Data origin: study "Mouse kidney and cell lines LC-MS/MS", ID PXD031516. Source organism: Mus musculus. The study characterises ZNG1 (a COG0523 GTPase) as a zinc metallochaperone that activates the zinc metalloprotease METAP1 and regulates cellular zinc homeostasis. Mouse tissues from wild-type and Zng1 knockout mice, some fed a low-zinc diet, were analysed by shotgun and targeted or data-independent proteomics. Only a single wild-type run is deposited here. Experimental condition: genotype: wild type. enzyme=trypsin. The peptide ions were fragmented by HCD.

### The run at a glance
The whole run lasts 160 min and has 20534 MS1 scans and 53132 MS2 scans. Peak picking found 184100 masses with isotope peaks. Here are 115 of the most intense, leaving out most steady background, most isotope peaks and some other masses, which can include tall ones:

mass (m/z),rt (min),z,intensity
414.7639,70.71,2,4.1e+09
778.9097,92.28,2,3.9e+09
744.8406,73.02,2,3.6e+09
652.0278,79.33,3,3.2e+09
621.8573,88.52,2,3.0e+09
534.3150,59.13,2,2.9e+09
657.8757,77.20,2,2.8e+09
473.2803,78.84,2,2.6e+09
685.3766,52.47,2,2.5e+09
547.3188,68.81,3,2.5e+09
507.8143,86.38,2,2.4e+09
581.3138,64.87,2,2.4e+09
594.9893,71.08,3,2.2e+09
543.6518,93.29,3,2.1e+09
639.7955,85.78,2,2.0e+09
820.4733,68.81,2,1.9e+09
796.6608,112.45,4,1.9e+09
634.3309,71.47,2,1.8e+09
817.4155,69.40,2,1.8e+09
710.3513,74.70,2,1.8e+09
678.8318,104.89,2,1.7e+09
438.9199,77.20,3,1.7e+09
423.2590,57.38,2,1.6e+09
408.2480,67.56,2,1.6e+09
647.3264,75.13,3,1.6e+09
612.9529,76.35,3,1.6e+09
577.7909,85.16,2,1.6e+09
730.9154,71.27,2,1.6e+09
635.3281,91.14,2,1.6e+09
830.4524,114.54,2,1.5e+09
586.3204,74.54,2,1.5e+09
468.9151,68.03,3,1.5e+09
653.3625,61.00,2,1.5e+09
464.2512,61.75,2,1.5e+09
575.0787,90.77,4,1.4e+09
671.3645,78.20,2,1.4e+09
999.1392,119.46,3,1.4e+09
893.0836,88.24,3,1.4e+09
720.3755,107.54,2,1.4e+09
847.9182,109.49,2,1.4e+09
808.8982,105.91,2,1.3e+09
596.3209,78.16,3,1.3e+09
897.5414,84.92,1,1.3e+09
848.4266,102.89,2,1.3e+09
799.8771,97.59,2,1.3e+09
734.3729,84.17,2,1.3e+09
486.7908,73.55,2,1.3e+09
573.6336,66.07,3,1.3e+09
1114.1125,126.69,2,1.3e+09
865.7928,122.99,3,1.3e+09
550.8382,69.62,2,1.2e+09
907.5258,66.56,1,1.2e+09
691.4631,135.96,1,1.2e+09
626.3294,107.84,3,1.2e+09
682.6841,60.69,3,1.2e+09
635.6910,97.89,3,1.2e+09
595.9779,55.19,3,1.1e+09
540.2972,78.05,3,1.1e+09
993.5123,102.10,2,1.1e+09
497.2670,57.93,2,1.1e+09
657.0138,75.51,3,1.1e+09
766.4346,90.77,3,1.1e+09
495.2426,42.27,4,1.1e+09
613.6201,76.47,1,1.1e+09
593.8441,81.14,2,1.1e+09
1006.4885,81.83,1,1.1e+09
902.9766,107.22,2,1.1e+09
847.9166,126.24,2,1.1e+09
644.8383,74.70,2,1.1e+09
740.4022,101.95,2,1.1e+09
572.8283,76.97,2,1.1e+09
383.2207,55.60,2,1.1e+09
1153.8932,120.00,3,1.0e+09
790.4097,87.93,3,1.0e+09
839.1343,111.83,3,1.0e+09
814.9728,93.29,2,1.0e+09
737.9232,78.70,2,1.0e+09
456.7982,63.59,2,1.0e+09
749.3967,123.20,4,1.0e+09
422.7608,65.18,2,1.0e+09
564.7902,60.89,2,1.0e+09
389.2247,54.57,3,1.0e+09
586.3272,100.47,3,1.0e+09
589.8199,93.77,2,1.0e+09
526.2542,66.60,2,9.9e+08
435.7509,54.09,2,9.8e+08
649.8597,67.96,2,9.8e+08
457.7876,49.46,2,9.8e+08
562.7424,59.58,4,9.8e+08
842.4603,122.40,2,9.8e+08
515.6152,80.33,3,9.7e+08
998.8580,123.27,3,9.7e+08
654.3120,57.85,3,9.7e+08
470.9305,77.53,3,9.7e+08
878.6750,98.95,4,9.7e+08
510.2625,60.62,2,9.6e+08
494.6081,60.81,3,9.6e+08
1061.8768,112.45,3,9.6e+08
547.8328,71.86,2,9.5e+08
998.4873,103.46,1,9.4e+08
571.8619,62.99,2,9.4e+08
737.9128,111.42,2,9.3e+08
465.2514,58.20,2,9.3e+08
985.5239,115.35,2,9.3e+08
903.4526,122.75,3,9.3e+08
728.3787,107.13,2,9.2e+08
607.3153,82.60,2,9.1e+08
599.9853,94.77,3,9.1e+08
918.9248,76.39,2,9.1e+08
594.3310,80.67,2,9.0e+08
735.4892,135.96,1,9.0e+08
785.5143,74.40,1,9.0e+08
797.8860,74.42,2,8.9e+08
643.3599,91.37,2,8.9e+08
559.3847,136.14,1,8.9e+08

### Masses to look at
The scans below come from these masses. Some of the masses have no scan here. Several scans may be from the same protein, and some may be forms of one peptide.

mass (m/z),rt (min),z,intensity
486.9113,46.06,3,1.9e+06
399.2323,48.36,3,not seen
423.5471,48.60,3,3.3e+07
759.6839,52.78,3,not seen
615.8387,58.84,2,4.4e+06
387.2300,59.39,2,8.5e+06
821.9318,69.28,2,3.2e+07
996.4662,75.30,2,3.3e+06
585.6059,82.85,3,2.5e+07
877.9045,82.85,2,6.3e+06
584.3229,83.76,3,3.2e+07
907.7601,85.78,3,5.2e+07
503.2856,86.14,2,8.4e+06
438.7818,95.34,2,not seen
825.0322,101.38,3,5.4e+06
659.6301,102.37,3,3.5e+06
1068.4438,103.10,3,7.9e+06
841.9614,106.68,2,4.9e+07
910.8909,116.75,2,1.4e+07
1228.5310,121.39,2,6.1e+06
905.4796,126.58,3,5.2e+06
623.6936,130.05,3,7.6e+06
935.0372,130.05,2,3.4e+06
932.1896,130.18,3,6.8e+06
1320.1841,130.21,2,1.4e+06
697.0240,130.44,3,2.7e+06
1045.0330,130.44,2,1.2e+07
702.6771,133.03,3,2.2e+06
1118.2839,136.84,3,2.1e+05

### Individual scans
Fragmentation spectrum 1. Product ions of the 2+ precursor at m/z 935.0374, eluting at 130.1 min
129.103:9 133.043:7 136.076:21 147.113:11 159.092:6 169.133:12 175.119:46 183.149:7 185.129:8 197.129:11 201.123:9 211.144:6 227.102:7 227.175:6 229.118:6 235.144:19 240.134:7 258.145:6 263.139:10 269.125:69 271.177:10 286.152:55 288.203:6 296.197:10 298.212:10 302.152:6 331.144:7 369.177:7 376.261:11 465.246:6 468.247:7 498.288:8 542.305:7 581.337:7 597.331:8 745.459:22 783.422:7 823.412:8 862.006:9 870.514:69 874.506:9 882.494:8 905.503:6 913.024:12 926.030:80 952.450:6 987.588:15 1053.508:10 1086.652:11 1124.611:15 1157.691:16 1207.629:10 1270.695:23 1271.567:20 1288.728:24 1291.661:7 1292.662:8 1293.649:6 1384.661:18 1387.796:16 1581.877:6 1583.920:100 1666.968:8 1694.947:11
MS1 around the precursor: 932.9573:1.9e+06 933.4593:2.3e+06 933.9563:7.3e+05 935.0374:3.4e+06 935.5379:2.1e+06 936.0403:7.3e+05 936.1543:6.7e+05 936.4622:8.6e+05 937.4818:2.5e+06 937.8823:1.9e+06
Fragment assignments: y1 = 175.119, y2 = 288.203, y7 = 745.459, y8 = 874.506, y9 = 987.588, y10 = 1086.652, y11 = 1157.691, y12 = 1288.728, y13 = 1387.796, y15 = 1583.920, y16 2+ = 870.514, b2 = 286.152, b5 = 581.337, b7 = 783.422, b8 = 882.494, b9 2+ = 498.288, b10 = 1124.611, b15 = 1581.877, b16 = 1694.947, y2-NH3 = 271.177, y16-NH3 2+ = 862.006, b2-NH3 = 269.125, b4-NH3 = 465.246, b11-H2O 2+ = 597.331, a16 = 1666.968, precursor-H2O 2+ = 926.030, PV-CO internal = 169.133, PV internal = 197.129, SL internal = 201.123, TGV-H2O internal = 240.134, TGV internal = 258.145, PVV internal = 296.197, VMA internal = 302.152
Candidate: ERPVVMAVLESLTGVLR
Certainty: 99%
Protein: Importin-4 (Ipo4, Q8VI75)

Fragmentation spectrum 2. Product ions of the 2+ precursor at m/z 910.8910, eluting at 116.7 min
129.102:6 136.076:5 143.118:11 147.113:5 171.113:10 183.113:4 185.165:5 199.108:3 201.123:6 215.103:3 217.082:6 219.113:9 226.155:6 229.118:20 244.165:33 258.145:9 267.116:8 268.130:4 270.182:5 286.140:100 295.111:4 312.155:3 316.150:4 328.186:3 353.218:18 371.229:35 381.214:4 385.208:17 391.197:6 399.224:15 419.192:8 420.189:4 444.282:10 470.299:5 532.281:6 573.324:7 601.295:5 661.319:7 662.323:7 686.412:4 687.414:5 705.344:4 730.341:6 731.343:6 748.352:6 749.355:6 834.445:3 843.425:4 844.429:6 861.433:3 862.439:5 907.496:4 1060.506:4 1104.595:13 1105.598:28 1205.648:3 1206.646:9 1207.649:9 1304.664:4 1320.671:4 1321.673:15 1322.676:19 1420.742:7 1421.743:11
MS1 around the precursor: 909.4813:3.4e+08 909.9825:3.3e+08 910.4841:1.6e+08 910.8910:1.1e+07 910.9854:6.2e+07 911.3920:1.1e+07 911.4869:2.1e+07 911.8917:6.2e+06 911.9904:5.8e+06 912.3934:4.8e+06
Fragment assignments: y1 = 147.113, y6 = 705.344, b2 = 295.111, y1-H2O = 129.102, y2-H2O = 258.145, y5-NH3 = 601.295, a2 = 267.116, immonium Y = 136.076
Candidate: YMADMDELFSQVDEK
Certainty: 60%
Protein: E3 ubiquitin-protein ligase CHIP (Stub1, Q9WUD1), if the peptide is right
Probable co-eluting peptide: LDGLVDTPTGYIESLPK (2+), giving b2 = 229.118, y2 = 244.165, b3 = 286.140, b4 = 399.224, y4 = 444.282, y5 = 573.324, y6 = 686.412, y10 = 1104.595, y11 = 1205.648, y12 = 1320.671

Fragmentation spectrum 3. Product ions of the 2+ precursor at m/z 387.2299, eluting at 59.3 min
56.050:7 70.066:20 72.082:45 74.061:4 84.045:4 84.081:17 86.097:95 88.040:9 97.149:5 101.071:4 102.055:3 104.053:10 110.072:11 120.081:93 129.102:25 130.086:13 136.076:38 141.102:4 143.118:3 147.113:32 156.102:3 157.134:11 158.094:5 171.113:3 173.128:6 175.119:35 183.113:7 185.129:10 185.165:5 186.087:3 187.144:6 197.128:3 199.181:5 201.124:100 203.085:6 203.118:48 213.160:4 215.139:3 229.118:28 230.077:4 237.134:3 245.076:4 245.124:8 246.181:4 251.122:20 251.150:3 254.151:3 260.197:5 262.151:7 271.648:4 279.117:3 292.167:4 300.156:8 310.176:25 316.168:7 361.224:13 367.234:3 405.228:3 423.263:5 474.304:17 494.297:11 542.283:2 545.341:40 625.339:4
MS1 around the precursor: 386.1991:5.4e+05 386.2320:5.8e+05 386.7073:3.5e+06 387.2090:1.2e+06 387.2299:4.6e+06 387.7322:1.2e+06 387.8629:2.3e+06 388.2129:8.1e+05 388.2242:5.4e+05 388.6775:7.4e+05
Fragment assignments: y1 = 175.119, y2 = 262.151, y3 = 361.224, y4 = 474.304, y5 = 545.341, b2 = 229.118, b3 = 300.156, y1-NH3 = 158.094, y2-NH3 = 245.124, b5-H2O = 494.297, a1 = 88.040, a2 = 201.124, LA-CO internal = 157.134, LA internal = 185.129, LV-CO internal = 185.165, LV internal = 213.160, immonium V = 72.082, immonium L/I = 86.097
Candidate: DLALVSR
Certainty: 98%
Protein: Integrator complex subunit 3 (Ints3, Q7TPD0)

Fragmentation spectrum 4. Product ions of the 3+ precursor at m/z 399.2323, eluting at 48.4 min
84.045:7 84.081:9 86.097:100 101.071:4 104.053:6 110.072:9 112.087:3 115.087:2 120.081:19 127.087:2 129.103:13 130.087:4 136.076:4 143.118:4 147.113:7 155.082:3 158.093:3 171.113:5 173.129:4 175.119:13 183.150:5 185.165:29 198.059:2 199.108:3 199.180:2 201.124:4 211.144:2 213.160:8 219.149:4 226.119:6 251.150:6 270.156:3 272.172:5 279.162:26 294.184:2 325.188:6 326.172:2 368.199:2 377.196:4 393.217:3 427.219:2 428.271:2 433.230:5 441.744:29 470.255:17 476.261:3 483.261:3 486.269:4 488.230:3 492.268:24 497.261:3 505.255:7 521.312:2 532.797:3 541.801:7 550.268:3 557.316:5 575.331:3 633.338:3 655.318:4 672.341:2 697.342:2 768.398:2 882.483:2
Fragment assignments: y1 = 175.119, y2 = 272.172, y3 = 428.271, y4 = 557.316, y4 2+ = 279.162, y5 = 672.341, y6 2+ = 393.217, y7 = 882.483, y7 2+ = 441.744, y8 2+ = 492.268, y9 2+ = 541.801, b2 = 213.160, y1-NH3 = 158.093, y4-H2O 2+ = 270.156, y5-NH3 = 655.318, y6-NH3 = 768.398, y7-NH3 2+ = 433.230, y8-H2O 2+ = 483.261, y9-H2O 2+ = 532.797, a2 = 185.165, TP-CO internal = 171.113, VT-CO internal = 173.129, PL-CO internal = 183.150, TP internal = 199.108, VT internal = 201.124, PL internal = 211.144, PLD internal = 326.172, TPLD internal = 427.219, immonium E-H2O = 84.045, immonium L/I = 86.097, immonium R-NH3 = 112.087
Candidate: IVTPLDERPR
Certainty: 99%
Protein: SH3 domain-containing protein 19 (Sh3d19, Q91X43)

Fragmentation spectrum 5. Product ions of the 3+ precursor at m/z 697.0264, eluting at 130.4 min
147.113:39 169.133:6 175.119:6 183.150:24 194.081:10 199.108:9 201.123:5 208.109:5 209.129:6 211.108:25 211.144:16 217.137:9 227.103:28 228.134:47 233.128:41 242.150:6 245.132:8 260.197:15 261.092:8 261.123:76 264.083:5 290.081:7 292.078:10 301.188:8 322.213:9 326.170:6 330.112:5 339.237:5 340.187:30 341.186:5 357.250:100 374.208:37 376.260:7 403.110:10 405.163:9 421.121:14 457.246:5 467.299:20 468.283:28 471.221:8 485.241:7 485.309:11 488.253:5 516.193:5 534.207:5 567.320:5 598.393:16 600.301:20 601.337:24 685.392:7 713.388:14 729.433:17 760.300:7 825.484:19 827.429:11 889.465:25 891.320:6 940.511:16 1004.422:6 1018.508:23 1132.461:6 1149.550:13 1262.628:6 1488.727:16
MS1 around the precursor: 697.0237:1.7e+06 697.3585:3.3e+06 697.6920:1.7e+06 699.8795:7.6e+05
Fragment assignments: y1 = 147.113, y2 = 260.197, y3 = 357.250, y4 = 485.309, y5 = 598.393, y6 = 729.433, y7 = 889.465, y8 = 1018.508, y9 = 1149.550, y10 = 1262.628, y12 = 1488.727, b2 = 228.134, b4 = 488.253, b5 = 601.337, b7 = 827.429, b8 = 940.511, y3-H2O = 339.237, y4-H2O = 467.299, y4-NH3 = 468.283, b2-NH3 = 211.108, b4-NH3 = 471.221, LP-CO internal = 183.150, PE-CO internal = 199.108, LP internal = 211.144, LM-CO internal = 217.137, PE internal = 227.103, PY-CO internal = 233.128, LQ internal = 242.150, LM internal = 245.132, ME internal = 261.092, PY internal = 261.123, C[Carbamidomethyl]M-CO internal = 264.083, EC[Carbamidomethyl] internal = 290.081, C[Carbamidomethyl]M internal = 292.078, LPE internal = 340.187, PYL internal = 374.208, MEC[Carbamidomethyl]-H2O internal = 403.110, C[Carbamidomethyl]ML internal = 405.163, MEC[Carbamidomethyl] internal = 421.121, LMEC[Carbamidomethyl] internal = 534.207, PYLPE internal = 600.301, PYLPEL internal = 713.388, PELMEC[Carbamidomethyl] internal = 760.300
Candidate: VQPYLPELMEC[Carbamidomethyl]MLQPLK
Certainty: 99%
Protein: Importin-4 (Ipo4, Q8VI75)

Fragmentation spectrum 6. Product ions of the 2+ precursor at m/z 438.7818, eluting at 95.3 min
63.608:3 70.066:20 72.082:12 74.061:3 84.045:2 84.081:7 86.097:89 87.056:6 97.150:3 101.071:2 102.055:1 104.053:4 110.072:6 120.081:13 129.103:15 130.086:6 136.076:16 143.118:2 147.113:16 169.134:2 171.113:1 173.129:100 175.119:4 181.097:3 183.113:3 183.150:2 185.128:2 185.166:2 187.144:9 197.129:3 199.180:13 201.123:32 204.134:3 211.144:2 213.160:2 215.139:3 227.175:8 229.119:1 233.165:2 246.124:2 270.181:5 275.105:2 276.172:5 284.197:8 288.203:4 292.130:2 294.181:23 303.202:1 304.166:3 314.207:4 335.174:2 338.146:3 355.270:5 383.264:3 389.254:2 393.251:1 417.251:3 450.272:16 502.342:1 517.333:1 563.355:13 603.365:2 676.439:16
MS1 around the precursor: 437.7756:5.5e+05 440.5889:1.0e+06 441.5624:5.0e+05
Fragment assignments: y1 = 147.113, y2 = 294.181, y3 = 393.251, y4 = 450.272, y5 = 563.355, y6 = 676.439, b2 = 201.123, b3 = 314.207, y1-H2O = 129.103, y1-NH3 = 130.086, y2-H2O = 276.172, b2-H2O = 183.113, a2 = 173.129, IG-CO internal = 143.118, IG internal = 171.113, LL-CO internal = 199.180, LL internal = 227.175, IGV internal = 270.181, LIG internal = 284.197, GVF internal = 304.166, LIGV internal = 383.264, IGVF internal = 417.251, immonium V = 72.082, immonium K-NH3 = 84.081, immonium L/I = 86.097, immonium F = 120.081
Candidate: SLLIGVFK
Certainty: 99%
Protein: Chromodomain-helicase-DNA-binding protein 6 (Chd6, A3KFM7) (or a close relative)

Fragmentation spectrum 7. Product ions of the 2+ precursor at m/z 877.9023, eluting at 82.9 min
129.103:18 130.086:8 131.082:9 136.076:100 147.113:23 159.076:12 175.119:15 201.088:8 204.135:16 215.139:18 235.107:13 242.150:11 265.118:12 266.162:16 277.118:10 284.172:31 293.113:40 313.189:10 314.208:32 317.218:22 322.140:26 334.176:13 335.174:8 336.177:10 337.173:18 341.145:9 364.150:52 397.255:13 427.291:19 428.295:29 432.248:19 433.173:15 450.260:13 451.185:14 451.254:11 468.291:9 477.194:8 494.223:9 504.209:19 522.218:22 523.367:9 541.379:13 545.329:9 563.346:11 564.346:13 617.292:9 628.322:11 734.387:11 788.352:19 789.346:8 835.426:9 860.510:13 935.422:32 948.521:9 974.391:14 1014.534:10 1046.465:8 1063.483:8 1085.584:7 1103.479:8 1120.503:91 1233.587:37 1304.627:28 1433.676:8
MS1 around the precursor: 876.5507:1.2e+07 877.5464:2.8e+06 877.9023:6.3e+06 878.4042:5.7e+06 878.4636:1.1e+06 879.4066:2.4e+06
Fragment assignments: y1 = 147.113, y2 = 284.172, y3 = 397.255, y4 = 468.291, y5 = 628.322, y6 = 788.352, y7 = 935.422, y8 = 1063.483, y9 = 1120.503, y10 = 1233.587, y10 2+ = 617.292, y11 = 1304.627, y12 = 1433.676, b2 = 159.076, b3 = 322.140, b4 = 451.185, b5 = 522.218, y1-H2O = 129.103, y1-NH3 = 130.086, y2-H2O = 266.162, y8-NH3 = 1046.465, y9-NH3 = 1103.479, b4-H2O = 433.173, b5-H2O = 504.209, a2 = 131.082, a5 = 494.223, EA internal = 201.088, AY internal = 235.107, ALG internal = 242.150, YE-CO internal = 265.118, YE internal = 293.113, AYE internal = 364.150, immonium Y = 136.076
Candidate: SAYEALGQFC[Carbamidomethyl]C[Carbamidomethyl]ALHK
Certainty: 99%
Protein: Importin-4 (Ipo4, Q8VI75)

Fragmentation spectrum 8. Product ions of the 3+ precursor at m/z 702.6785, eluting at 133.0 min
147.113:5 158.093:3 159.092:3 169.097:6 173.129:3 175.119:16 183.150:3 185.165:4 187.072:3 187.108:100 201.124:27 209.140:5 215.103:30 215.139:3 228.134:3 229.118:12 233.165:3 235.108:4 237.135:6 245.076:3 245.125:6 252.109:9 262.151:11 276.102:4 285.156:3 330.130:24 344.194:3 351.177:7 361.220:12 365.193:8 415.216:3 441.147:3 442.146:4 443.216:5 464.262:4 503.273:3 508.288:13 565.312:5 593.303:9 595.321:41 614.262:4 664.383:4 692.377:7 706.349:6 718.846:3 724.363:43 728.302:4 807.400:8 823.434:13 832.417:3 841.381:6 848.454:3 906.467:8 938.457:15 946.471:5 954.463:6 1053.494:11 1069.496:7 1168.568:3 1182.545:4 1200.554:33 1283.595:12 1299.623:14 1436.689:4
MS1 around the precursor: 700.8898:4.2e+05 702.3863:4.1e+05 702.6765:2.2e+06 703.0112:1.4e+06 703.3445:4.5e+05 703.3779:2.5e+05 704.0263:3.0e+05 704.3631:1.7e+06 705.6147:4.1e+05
Fragment assignments: y1 = 175.119, y2 = 262.151, y3 = 361.220, y4 = 508.288, y5 = 595.321, y6 = 724.363, y7 = 823.434, y8 = 938.457, y9 = 1053.494, y10 = 1200.554, y11 = 1299.623, y12 = 1436.689, y12 2+ = 718.846, y14 2+ = 832.417, y16 2+ = 946.471, b2 = 215.103, b3 = 330.130, b4 = 443.216, b7 = 807.400, b8 = 906.467, b10 = 1168.568, b11 = 1283.595, y1-NH3 = 158.093, y2-NH3 = 245.125, y3-NH3 = 344.194, y6-H2O = 706.349, y10-H2O = 1182.545, a2 = 187.108, a4 = 415.216, DI-CO internal = 201.124, HV-CO internal = 209.140, LN internal = 228.134, DI internal = 229.118, SF internal = 235.108, HV internal = 237.135, NH internal = 252.109, NHV internal = 351.177, LNH internal = 365.193, LNHV internal = 464.262
Candidate: DVDILNHVFDDVESFVSR
Certainty: 99%
Protein: Epidermal growth factor receptor kinase substrate 8-like protein 1 (Eps8l1, Q8R5F8)

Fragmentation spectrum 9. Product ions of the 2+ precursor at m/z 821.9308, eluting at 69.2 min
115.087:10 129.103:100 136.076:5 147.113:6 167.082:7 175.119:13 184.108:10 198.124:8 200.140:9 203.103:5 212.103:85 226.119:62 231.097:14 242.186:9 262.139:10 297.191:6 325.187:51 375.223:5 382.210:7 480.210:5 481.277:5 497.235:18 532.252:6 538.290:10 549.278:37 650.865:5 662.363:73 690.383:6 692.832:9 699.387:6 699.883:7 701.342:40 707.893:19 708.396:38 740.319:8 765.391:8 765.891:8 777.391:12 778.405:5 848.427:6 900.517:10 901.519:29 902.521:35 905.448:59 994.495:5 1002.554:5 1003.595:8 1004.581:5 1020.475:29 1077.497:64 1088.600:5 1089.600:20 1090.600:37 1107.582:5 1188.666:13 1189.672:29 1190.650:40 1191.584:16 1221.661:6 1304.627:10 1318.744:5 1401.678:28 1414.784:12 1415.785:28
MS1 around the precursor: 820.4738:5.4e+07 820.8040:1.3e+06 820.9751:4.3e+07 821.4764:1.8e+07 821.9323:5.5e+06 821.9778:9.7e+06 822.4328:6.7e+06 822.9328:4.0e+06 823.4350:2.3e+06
Fragment assignments: -
Candidate: unidentified

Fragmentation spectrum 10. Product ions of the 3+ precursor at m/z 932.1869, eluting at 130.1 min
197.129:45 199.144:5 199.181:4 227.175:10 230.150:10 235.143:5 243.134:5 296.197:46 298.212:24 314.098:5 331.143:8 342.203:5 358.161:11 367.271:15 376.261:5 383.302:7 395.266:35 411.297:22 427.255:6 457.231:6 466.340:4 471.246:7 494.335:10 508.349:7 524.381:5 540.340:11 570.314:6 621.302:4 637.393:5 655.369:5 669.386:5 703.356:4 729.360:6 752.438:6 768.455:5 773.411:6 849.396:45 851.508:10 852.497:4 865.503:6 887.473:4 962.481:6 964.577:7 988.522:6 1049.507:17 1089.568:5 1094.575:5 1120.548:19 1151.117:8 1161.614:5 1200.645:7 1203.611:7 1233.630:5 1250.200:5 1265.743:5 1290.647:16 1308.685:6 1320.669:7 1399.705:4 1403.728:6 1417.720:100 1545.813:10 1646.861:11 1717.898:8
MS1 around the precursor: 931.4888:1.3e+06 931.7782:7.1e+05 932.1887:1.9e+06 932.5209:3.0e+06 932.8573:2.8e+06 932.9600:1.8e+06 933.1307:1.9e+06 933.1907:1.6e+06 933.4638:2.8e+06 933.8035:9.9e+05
Fragment assignments: y5 = 621.302, y7 = 849.396, y8 = 962.481, y9 = 1049.507, y10 = 1120.548, y11 = 1233.630, y12 = 1320.669, y13 = 1417.720, y14 = 1545.813, y14 2+ = 773.411, y15 = 1646.861, y16 = 1717.898, y20 2+ = 1094.575, y21 2+ = 1151.117, y22 2+ = 1200.645, b2 = 197.129, b3 = 296.197, b4 = 395.266, b5 = 494.335, b9 = 964.577, y13-H2O = 1399.705, a4 = 367.271, a5 = 466.340, VV internal = 199.144, IL-CO internal = 199.181, IL internal = 227.175, TK internal = 230.150, LE internal = 243.134, VVV internal = 298.212, VLE internal = 342.203, LED internal = 358.161, VVVL internal = 411.297, VLED internal = 457.231, LEDI internal = 471.246, PVVVL internal = 508.349, PVVVLE internal = 637.393
Candidate: VPVVVLEDILATKPSIASLPMMSLDR
Certainty: 99%
Protein: Chromatin assembly factor 1 subunit A (Chaf1a, Q9QWF0)

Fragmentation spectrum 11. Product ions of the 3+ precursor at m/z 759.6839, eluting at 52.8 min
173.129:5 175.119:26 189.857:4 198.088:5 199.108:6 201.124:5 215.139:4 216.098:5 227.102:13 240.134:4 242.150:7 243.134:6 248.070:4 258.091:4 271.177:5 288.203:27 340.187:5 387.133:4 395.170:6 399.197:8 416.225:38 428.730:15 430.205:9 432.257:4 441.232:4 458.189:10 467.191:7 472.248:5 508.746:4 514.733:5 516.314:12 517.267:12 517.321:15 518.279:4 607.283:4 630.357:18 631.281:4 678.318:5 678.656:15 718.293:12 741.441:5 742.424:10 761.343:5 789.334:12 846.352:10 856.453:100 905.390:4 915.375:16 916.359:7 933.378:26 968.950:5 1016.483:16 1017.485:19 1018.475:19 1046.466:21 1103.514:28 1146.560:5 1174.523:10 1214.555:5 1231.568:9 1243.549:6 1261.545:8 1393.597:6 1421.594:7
Fragment assignments: y1 = 175.119, y4 = 416.225, y5 = 517.267, y6 = 630.357, y8 = 856.453, y8 2+ = 428.730, y9 = 1016.483, y9 2+ = 508.746, y10 = 1103.514, y11 = 1231.568, b4 = 430.205, b6 = 718.293, b7 = 789.334, b7 2+ = 395.170, b8 = 846.352, b9 = 933.378, b9 2+ = 467.191, b10 = 1046.466, b11 = 1174.523, b12 = 1261.545, b12 2+ = 631.281, b13 = 1421.594, y4-NH3 = 399.197, y11-NH3 = 1214.555, y11-H2O 2+ = 607.283, b9-H2O = 915.375, b9-NH3 = 916.359, b9-H2O 2+ = 458.189, b10-H2O 2+ = 514.733, b12-H2O = 1243.549, a9 = 905.390, a10 = 1018.475, a13 = 1393.597, SL-CO internal = 173.129, QS-H2O internal = 198.088, TP internal = 199.108, SL internal = 201.124, LT internal = 215.139, QS internal = 216.098, PE internal = 227.102, LQ internal = 242.150, EL internal = 243.134, SC[Carbamidomethyl] internal = 248.070, C[Carbamidomethyl]P internal = 258.091, PEL internal = 340.187, C[Carbamidomethyl]PE internal = 387.133, PELT internal = 441.232, y9 isotope = 1017.485
Candidate: RTGDC[Carbamidomethyl]QAGSLQSC[Carbamidomethyl]PELTPGSR
Certainty: 99%
Protein: Chromatin assembly factor 1 subunit A (Chaf1a, Q9QWF0)

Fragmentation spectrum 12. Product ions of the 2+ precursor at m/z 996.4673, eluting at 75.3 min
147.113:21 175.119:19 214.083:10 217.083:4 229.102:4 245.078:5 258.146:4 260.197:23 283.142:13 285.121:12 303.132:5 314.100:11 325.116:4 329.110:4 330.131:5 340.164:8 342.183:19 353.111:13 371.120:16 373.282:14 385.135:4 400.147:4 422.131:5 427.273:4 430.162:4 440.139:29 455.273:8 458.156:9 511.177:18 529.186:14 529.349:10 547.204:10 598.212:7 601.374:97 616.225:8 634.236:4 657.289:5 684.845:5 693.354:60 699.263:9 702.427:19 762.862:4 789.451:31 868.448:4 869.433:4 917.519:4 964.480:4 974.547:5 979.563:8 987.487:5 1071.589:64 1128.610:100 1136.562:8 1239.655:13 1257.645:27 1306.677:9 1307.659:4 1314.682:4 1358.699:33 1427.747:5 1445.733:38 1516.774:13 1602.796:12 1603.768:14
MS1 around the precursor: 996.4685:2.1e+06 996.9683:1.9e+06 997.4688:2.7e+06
Fragment assignments: y1 = 147.113, y2 = 260.197, y3 = 373.282, y5 = 601.374, y6 = 702.427, y7 = 789.451, y8 = 917.519, y9 = 974.547, y10 = 1071.589, y11 = 1128.610, y12 = 1257.645, y13 = 1358.699, y14 = 1445.733, y15 = 1516.774, b2 = 245.078, b6 = 547.204, b7 = 634.236, y12-H2O = 1239.655, y14-H2O = 1427.747, b3-H2O = 314.100, b4-H2O = 371.120, b5-H2O = 458.156, b6-H2O = 529.186, b7-H2O = 616.225, a2 = 217.083, PM internal = 229.102, PGQ internal = 283.142, SGSA internal = 303.132, GPGQ internal = 340.164, PML internal = 342.183, PMLL internal = 455.273
Candidate: EDSGSASTEGPGQSTPMLLK
Certainty: 99%
Protein: Chromatin assembly factor 1 subunit A (Chaf1a, Q9QWF0)

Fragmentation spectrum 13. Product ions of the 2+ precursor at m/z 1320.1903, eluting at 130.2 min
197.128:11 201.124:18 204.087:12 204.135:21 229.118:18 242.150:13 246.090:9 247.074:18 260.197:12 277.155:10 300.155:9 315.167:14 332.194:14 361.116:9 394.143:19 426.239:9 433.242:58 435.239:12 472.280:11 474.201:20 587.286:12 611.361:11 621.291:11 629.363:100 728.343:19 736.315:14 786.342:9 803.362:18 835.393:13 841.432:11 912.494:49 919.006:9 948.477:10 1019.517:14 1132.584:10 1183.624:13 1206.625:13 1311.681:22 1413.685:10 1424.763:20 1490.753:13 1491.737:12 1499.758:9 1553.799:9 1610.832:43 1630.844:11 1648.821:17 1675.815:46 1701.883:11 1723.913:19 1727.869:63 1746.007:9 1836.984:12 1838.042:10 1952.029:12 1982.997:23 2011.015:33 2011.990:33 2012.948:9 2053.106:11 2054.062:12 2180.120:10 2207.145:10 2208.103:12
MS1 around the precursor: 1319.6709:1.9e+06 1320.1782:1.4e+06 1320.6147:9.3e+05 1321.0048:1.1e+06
Fragment assignments: y2 = 204.135, y3 = 332.194, y4 = 433.242, y6 = 629.363, y8 = 912.494, y10 = 1183.624, y11 = 1311.681, y12 = 1424.763, y13 = 1553.799, y14 = 1610.832, y15 = 1723.913, y16 = 1836.984, y16 2+ = 919.006, y17 = 1952.029, b2 = 229.118, b4 = 474.201, b5 = 587.286, b7 = 803.362, b15 = 1727.869, b17 = 2011.015, b19 = 2207.145, y3-NH3 = 315.167, b7-NH3 = 786.342, a2 = 201.124, a17 = 1982.997, PV internal = 197.128, LQ internal = 242.150, MN internal = 246.090, DM internal = 247.074, LGE internal = 300.155, DMN internal = 361.116, PVTQ internal = 426.239
Candidate: IDMNLTDLLGELQRDPWPVTQGK
Certainty: 90%
Protein: Protein transport protein Sec23B (Sec23b, Q9D662)

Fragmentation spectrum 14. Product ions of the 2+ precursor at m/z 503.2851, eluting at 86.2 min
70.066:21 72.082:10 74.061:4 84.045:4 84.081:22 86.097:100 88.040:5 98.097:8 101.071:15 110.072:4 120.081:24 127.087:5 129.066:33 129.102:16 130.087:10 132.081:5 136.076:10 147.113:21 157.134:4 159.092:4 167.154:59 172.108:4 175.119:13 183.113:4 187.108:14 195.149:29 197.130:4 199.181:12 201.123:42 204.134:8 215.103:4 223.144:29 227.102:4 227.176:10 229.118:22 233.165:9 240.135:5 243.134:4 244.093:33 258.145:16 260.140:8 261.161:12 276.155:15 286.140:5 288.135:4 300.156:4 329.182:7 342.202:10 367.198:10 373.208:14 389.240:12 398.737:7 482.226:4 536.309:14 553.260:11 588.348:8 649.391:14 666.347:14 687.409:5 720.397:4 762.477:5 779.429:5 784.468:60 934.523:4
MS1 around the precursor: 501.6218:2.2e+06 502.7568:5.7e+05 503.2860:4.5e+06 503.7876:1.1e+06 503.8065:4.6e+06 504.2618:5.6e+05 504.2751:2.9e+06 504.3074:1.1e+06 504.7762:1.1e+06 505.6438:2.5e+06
Fragment assignments: y1 = 147.113, y2 = 276.155, y3 = 389.240, y4 = 536.309, y5 = 649.391, y6 = 762.477, y8 = 934.523, b2 = 129.066, b3 = 244.093, y1-H2O = 129.102, y1-NH3 = 130.087, y2-H2O = 258.145, a2 = 101.071, GDL internal = 286.140, immonium E-H2O = 84.045, immonium K-NH3 = 84.081, immonium L/I = 86.097, immonium D = 88.040, immonium F = 120.081
Candidate: AGDLLFIEK
Certainty: 99%
Protein: Chromatin assembly factor 1 subunit A (Chaf1a, Q9QWF0)
Probable co-eluting peptide: DLILADYGK (2+), giving y2 = 204.134, b2 = 229.118, b3 = 342.202, y3 = 367.198, y4 = 482.226, y5 = 553.260, y6 = 666.347, y7 = 779.429

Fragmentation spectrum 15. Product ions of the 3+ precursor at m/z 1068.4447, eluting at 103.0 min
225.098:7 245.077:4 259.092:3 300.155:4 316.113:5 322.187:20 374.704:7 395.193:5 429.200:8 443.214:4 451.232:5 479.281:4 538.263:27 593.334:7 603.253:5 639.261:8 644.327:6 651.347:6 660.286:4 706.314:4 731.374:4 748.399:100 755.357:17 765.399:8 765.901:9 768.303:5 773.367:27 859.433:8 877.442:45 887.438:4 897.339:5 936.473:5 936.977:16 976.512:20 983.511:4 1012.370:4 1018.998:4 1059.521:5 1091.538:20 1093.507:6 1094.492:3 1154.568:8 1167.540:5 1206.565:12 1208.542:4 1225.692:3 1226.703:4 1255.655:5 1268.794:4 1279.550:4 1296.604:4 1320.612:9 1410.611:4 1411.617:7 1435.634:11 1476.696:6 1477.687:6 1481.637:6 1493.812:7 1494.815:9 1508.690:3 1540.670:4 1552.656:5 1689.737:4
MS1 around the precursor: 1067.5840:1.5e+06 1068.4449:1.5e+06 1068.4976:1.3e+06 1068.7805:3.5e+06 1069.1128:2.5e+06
Fragment assignments: -
Candidate: unassigned

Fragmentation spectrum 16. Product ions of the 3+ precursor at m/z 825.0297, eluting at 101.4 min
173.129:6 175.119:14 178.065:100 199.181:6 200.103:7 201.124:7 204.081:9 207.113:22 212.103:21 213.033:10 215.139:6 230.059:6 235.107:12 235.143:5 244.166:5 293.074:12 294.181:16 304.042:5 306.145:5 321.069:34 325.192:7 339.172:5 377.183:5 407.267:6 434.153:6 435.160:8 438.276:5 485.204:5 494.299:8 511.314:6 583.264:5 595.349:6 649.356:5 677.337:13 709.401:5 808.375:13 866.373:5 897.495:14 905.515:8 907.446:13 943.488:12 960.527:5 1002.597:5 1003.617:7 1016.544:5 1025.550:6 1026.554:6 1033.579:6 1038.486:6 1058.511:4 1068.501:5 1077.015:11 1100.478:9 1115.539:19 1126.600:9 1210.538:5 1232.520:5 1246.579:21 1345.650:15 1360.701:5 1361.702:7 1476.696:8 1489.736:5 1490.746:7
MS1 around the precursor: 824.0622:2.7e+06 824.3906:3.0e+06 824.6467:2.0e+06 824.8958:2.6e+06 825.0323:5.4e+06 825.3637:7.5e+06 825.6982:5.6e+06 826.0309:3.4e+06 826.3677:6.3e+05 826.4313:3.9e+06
Fragment assignments: y2 = 294.181, y3 = 407.267, y4 = 494.299, y5 = 595.349, y6 = 709.401, y8 = 943.488, y9 = 1058.511, y10 = 1115.539, y11 = 1246.579, y12 = 1345.650, y13 = 1476.696, y20 2+ = 1077.015, b2 = 321.069, y20-NH3 2+ = 1068.501, a2 = 293.074
Candidate: C[Carbamidomethyl]C[Carbamidomethyl]PNLTGGHMVMGDSFNTSLFK
Certainty: 99%
Protein: Protein transport protein Sec23B (Sec23b, Q9D662)

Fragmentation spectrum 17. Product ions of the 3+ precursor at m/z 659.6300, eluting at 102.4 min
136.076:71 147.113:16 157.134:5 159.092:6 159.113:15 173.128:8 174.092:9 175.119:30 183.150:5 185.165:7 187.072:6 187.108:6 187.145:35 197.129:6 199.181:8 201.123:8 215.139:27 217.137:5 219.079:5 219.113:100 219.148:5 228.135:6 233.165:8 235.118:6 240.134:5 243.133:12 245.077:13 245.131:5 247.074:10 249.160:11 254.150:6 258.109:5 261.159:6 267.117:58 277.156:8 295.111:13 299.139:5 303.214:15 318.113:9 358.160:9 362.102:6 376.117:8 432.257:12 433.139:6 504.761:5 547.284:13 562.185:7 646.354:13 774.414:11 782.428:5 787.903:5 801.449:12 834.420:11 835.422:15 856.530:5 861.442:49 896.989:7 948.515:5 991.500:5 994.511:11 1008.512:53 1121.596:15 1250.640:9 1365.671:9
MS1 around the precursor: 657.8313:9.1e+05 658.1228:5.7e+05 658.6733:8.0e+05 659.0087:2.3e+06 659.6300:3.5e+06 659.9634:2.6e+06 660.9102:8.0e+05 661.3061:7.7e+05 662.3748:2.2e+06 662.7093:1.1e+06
Fragment assignments: y1 = 175.119, y2 = 303.214, y3 = 432.257, y4 = 547.284, y5 = 646.354, y6 = 774.414, y7 = 861.442, y8 = 1008.512, y8 2+ = 504.761, y9 = 1121.596, y10 = 1250.640, y11 = 1365.671, b2 = 295.111, a2 = 267.117, AD internal = 187.072, EL-CO internal = 215.139, DM-CO internal = 219.079, QV internal = 228.135, LF-CO internal = 233.165, EL internal = 243.133, DE internal = 245.077, DM internal = 247.074, LF internal = 261.159, MAD internal = 318.113, DEL internal = 358.160, DMD internal = 362.102, MDE internal = 376.117, ADMD internal = 433.139, immonium Y = 136.076
Candidate: YMADMDELFSQVDEKR
Certainty: 99%
Protein: E3 ubiquitin-protein ligase CHIP (Stub1, Q9WUD1)

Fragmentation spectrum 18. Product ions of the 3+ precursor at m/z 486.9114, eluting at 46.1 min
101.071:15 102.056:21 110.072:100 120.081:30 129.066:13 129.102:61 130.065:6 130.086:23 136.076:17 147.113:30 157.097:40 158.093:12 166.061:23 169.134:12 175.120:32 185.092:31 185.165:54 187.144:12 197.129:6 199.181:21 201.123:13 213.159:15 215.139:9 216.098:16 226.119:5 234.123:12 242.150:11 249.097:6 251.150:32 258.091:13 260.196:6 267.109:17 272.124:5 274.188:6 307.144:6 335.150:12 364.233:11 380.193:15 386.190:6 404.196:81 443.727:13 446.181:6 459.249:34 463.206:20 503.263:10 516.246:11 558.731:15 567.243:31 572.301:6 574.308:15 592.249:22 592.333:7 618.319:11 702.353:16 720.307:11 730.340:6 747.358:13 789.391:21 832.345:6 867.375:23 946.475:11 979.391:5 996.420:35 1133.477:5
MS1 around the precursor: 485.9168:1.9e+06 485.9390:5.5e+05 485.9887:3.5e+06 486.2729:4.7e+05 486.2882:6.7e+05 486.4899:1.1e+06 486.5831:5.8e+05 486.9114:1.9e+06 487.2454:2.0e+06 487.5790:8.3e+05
Fragment assignments: y1 = 175.120, y2 = 335.150, y3 = 463.206, y4 = 592.249, y5 = 720.307, y6 = 867.375, y7 = 996.420, y8 = 1133.477, y8 2+ = 567.243, b2 = 213.159, y1-NH3 = 158.093, y3-NH3 = 446.181, y7-NH3 = 979.391, y8-NH3 2+ = 558.731, a2 = 185.165, IIH internal = 364.233, IHE internal = 380.193, immonium Q = 101.071, immonium E = 102.056, immonium H = 110.072, immonium F = 120.081
Candidate: VIIHEFQEQC[Carbamidomethyl]R
Certainty: 99%
Protein: Chromatin assembly factor 1 subunit A (Chaf1a, Q9QWF0)

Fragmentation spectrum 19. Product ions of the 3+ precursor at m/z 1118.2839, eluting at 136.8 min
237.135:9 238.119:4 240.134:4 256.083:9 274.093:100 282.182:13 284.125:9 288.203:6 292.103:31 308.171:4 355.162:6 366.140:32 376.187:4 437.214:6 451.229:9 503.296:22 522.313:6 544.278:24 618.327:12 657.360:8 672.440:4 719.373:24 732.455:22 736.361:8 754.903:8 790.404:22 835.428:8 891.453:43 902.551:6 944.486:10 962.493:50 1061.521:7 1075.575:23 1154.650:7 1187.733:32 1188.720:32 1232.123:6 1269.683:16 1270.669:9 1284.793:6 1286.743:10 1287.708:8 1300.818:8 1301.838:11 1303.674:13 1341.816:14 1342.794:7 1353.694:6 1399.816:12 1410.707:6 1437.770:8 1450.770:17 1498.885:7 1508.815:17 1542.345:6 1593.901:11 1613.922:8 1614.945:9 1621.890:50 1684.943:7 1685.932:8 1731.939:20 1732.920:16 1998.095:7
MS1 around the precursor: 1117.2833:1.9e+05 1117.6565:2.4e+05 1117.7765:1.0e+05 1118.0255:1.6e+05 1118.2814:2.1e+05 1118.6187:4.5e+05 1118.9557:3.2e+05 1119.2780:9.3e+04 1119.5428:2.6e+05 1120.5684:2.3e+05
Fragment assignments: y2 = 288.203, y4 = 503.296, y5 = 618.327, y6 = 719.373, y7 = 790.404, y8 = 891.453, y9 = 962.493, y10 = 1075.575, y12 = 1303.674, y13 = 1450.770, y16 = 1731.939, b10 = 1154.650, b11 = 1269.683, b13 = 1437.770, b14 = 1508.815, b14 2+ = 754.903, b15 = 1621.890, y9-H2O = 944.486, b3-H2O = 284.125, a15 = 1593.901, PAA internal = 240.134, ALP internal = 282.182, DPAA internal = 355.162, LFD internal = 376.187, PALFD internal = 544.278, PALFDL internal = 657.360
Candidate: ATEQLQTILRDPAALPALFDLLATATDSQIR
Certainty: 90%
Protein: Importin-4 (Ipo4, Q8VI75)

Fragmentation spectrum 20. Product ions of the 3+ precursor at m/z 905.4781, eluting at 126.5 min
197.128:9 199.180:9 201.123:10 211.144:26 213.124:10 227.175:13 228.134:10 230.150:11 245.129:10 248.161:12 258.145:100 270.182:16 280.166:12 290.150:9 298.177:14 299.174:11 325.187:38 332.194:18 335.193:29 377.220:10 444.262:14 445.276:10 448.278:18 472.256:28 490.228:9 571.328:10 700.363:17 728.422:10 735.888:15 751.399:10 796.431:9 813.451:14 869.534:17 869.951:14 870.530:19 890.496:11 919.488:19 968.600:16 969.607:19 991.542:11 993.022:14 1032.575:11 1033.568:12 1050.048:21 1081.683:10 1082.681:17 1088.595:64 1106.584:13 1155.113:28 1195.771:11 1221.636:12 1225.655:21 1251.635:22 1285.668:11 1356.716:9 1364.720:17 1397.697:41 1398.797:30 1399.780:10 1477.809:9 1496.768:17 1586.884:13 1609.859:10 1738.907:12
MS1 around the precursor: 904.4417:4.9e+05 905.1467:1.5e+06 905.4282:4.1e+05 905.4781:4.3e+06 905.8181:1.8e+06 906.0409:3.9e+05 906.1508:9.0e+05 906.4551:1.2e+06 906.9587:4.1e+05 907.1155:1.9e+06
Fragment assignments: y2 = 248.161, y3 = 335.193, y4 = 448.278, y9 = 890.496, y10 = 991.542, y11 = 1088.595, y12 = 1225.655, y14 = 1397.697, y15 = 1496.768, y16 = 1609.859, y17 = 1738.907, y17 2+ = 869.951, y18 2+ = 919.488, y19 2+ = 993.022, y20 2+ = 1050.048, y21 2+ = 1106.584, y22 2+ = 1155.113, b3 = 258.145, y16-H2O 2+ = 796.431, b13-NH3 = 1356.716, a3 = 230.150, IL-CO internal = 199.180, LS internal = 201.123, PL internal = 211.144, IL internal = 227.175, LN internal = 228.134, FP internal = 245.129, LVG internal = 270.182, ANI internal = 299.174, PLN internal = 325.187, FPLN internal = 472.256, NFVE internal = 490.228, PLNFV internal = 571.328, PLNFVE internal = 700.363
Candidate: SGIFPLNFVELVGDHPTSGANILSTK at M+1
Certainty: 99%
Protein: SH3 domain-containing protein 19 (Sh3d19, Q91X43)

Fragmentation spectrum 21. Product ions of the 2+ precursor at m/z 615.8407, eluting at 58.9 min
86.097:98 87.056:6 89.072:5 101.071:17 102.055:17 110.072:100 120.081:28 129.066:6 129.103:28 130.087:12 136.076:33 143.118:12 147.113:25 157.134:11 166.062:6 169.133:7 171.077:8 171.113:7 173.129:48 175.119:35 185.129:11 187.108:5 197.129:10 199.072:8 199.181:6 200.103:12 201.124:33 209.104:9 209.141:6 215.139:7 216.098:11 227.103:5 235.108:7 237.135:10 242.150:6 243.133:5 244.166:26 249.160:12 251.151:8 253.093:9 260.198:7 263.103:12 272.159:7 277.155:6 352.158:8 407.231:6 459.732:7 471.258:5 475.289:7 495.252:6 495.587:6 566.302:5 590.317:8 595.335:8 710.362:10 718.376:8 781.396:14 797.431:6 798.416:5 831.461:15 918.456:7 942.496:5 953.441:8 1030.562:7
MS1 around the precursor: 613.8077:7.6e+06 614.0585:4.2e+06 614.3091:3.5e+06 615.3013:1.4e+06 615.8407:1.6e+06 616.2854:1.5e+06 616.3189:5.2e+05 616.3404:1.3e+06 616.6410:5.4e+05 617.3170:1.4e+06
Fragment assignments: y1 = 147.113, y2 = 260.198, y4 = 475.289, y5 = 590.317, y6 = 718.376, y7 = 831.461, y9 = 1030.562, b2 = 201.124, b3 = 272.159, y1-H2O = 129.103, y1-NH3 = 130.087, y7-H2O 2+ = 407.231, y8-NH3 = 942.496, y8-H2O 2+ = 471.258, a2 = 173.129, a3 = 244.166, immonium L/I = 86.097, immonium Q = 101.071
Candidate: SLAQLQDSQLK
Certainty: 99%
Protein: Golgin subfamily A member 4 (Golga4, Q91VW5)

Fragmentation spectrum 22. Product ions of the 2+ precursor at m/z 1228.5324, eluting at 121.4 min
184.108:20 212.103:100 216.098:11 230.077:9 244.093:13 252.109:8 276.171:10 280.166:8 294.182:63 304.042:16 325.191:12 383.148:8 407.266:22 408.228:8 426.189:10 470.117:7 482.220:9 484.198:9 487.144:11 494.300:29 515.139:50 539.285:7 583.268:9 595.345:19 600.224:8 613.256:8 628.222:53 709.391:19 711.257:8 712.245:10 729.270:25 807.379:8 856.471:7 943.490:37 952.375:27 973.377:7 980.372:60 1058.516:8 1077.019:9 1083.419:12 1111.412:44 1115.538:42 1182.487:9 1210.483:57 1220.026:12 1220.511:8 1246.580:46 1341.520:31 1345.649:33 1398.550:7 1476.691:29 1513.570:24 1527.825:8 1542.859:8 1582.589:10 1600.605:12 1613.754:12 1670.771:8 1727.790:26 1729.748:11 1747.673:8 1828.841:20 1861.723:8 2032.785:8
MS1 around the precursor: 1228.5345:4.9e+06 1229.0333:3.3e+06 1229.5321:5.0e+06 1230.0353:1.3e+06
Against scan 16, the neutral mass is about 17.02 Da lighter. Recurring here: that scan's y6, y8, y9, y10, y11, y12, y13 and y20 2+.
Fragment assignments: y2 = 294.182, y3 = 407.266, y4 = 494.300, y5 = 595.345, y6 = 709.391, y8 = 943.490, y9 = 1058.516, y10 = 1115.538, y11 = 1246.580, y12 = 1345.649, y13 = 1476.691, y14 = 1613.754, y14 2+ = 807.379, y15 = 1670.771, y16 = 1727.790, y17 = 1828.841, y20 2+ = 1077.019, b2 = 304.042, b4 = 515.139, b5 = 628.222, b6 = 729.270, b9 = 980.372, b10 = 1111.412, b11 = 1210.483, b12 = 1341.520, b13 = 1398.550, b14 = 1513.570, b15 = 1600.605, b16 = 1747.673, b17 = 1861.723, y2-H2O = 276.171, b6-H2O = 711.257, b6-NH3 = 712.245, b15-H2O = 1582.589, b18-NH3 2+ = 973.377, b19-NH3 = 2032.785, a4 = 487.144, a5 = 600.224, a9 = 952.375, a10 = 1083.419, a11 = 1182.487, precursor-NH3 2+ = 1220.026, PN-CO internal = 184.108, PN internal = 212.103, NT internal = 216.098, GGH internal = 252.109, GGHM internal = 383.148
Candidate: C[Pyro-carbamidomethyl]C[Carbamidomethyl]PNLTGGHMVMGDSFNTSLFK
Certainty: 90%
Protein: Protein transport protein Sec23B (Sec23b, Q9D662)

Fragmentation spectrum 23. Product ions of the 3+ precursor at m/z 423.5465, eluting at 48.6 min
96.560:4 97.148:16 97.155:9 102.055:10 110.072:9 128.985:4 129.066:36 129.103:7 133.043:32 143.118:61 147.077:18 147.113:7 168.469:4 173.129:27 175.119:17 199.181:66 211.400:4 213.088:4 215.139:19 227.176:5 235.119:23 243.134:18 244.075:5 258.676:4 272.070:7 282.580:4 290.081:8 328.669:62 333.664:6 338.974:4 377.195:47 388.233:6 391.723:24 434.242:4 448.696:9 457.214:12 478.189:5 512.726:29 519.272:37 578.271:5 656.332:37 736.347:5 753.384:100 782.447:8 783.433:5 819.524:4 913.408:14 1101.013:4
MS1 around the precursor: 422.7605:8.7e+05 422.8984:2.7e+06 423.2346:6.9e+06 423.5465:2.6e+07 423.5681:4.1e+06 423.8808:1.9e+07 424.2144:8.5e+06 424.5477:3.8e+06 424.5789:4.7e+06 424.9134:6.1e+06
Fragment assignments: y1 = 175.119, y3 = 388.233, y4 = 519.272, y5 = 656.332, y5 2+ = 328.669, y6 = 753.384, y6 2+ = 377.195, y7 = 913.408, y7 2+ = 457.214, y9 2+ = 578.271, b2 = 227.176, y7-NH3 2+ = 448.696, y8-H2O 2+ = 512.726, a2 = 199.181, LE-CO internal = 215.139, PH internal = 235.119, LE internal = 243.134, EC[Carbamidomethyl]-H2O internal = 272.070, EC[Carbamidomethyl] internal = 290.081, immonium E = 102.055, immonium H = 110.072, immonium C(cam) = 133.043
Candidate: LLEC[Carbamidomethyl]PHMNVR
Certainty: 99%
Protein: Importin-4 (Ipo4, Q8VI75)

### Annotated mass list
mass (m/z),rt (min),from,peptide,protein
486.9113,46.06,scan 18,VIIHEFQEQC[Carbamidomethyl]R,Chaf1a
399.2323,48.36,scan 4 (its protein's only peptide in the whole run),IVTPLDERPR,Sh3d19 (rests on one peptide)
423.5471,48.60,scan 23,LLEC[Carbamidomethyl]PHMNVR,Ipo4
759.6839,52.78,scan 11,RTGDC[Carbamidomethyl]QAGSLQSC[Carbamidomethyl]PELTPGSR,Chaf1a
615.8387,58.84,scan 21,SLAQLQDSQLK,Golga4
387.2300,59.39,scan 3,DLALVSR,Ints3
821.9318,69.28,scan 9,unknown,-
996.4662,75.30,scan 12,EDSGSASTEGPGQSTPMLLK,Chaf1a
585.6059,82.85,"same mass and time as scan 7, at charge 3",SAYEALGQFC[Carbamidomethyl]C[Carbamidomethyl]ALHK,Ipo4
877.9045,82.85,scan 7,SAYEALGQFC[Carbamidomethyl]C[Carbamidomethyl]ALHK,Ipo4
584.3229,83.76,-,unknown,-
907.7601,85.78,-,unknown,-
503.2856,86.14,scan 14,AGDLLFIEK,Chaf1a
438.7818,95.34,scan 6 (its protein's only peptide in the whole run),SLLIGVFK,Chd6 (or a close relative) (rests on one peptide)
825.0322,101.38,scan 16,C[Carbamidomethyl]C[Carbamidomethyl]PNLTGGHMVMGDSFNTSLFK,Sec23b
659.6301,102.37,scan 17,YMADMDELFSQVDEKR,Stub1
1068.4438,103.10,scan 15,unknown,-
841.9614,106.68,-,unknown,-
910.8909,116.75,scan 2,YMADMDELFSQVDEK (uncertain),"Stub1, if the peptide is right"
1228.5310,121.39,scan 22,C[Pyro-carbamidomethyl]C[Carbamidomethyl]PNLTGGHMVMGDSFNTSLFK,Sec23b
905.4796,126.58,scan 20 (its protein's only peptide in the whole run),SGIFPLNFVELVGDHPTSGANILSTK at M+1,Sh3d19 (rests on one peptide)
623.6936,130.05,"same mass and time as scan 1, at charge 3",ERPVVMAVLESLTGVLR,Ipo4
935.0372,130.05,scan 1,ERPVVMAVLESLTGVLR,Ipo4
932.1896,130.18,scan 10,VPVVVLEDILATKPSIASLPMMSLDR,Chaf1a
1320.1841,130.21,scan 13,IDMNLTDLLGELQRDPWPVTQGK,Sec23b
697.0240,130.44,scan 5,VQPYLPELMEC[Carbamidomethyl]MLQPLK,Ipo4
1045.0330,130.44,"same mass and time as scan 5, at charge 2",VQPYLPELMEC[Carbamidomethyl]MLQPLK,Ipo4
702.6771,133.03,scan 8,DVDILNHVFDDVESFVSR,Eps8l1
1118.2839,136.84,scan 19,ATEQLQTILRDPAALPALFDLLATATDSQIR,Ipo4

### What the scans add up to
- Scans 1, 5, 7, 19 and 23: 5 peptides of Importin-4 (Ipo4, Q8VI75). These scans cover residues 24-54, 473-489, 706-715, 717-731 and 766-782 of its 1082 residues.
- Scans 4 and 20: 2 peptides of SH3 domain-containing protein 19 (Sh3d19, Q91X43). These scans cover residues 470-479 and 616-641 of its 789 residues.
- Scans 10, 11, 12, 14 and 18: 5 peptides of Chromatin assembly factor 1 subunit A (Chaf1a, Q9QWF0). These scans cover residues 179-199, 212-246, 731-741 and 824-843 of its 911 residues.
- Scans 13, 16 and 22: 2 peptides of Protein transport protein Sec23B (Sec23b, Q9D662). These scans cover residues 238-260 and 364-385 of its 767 residues.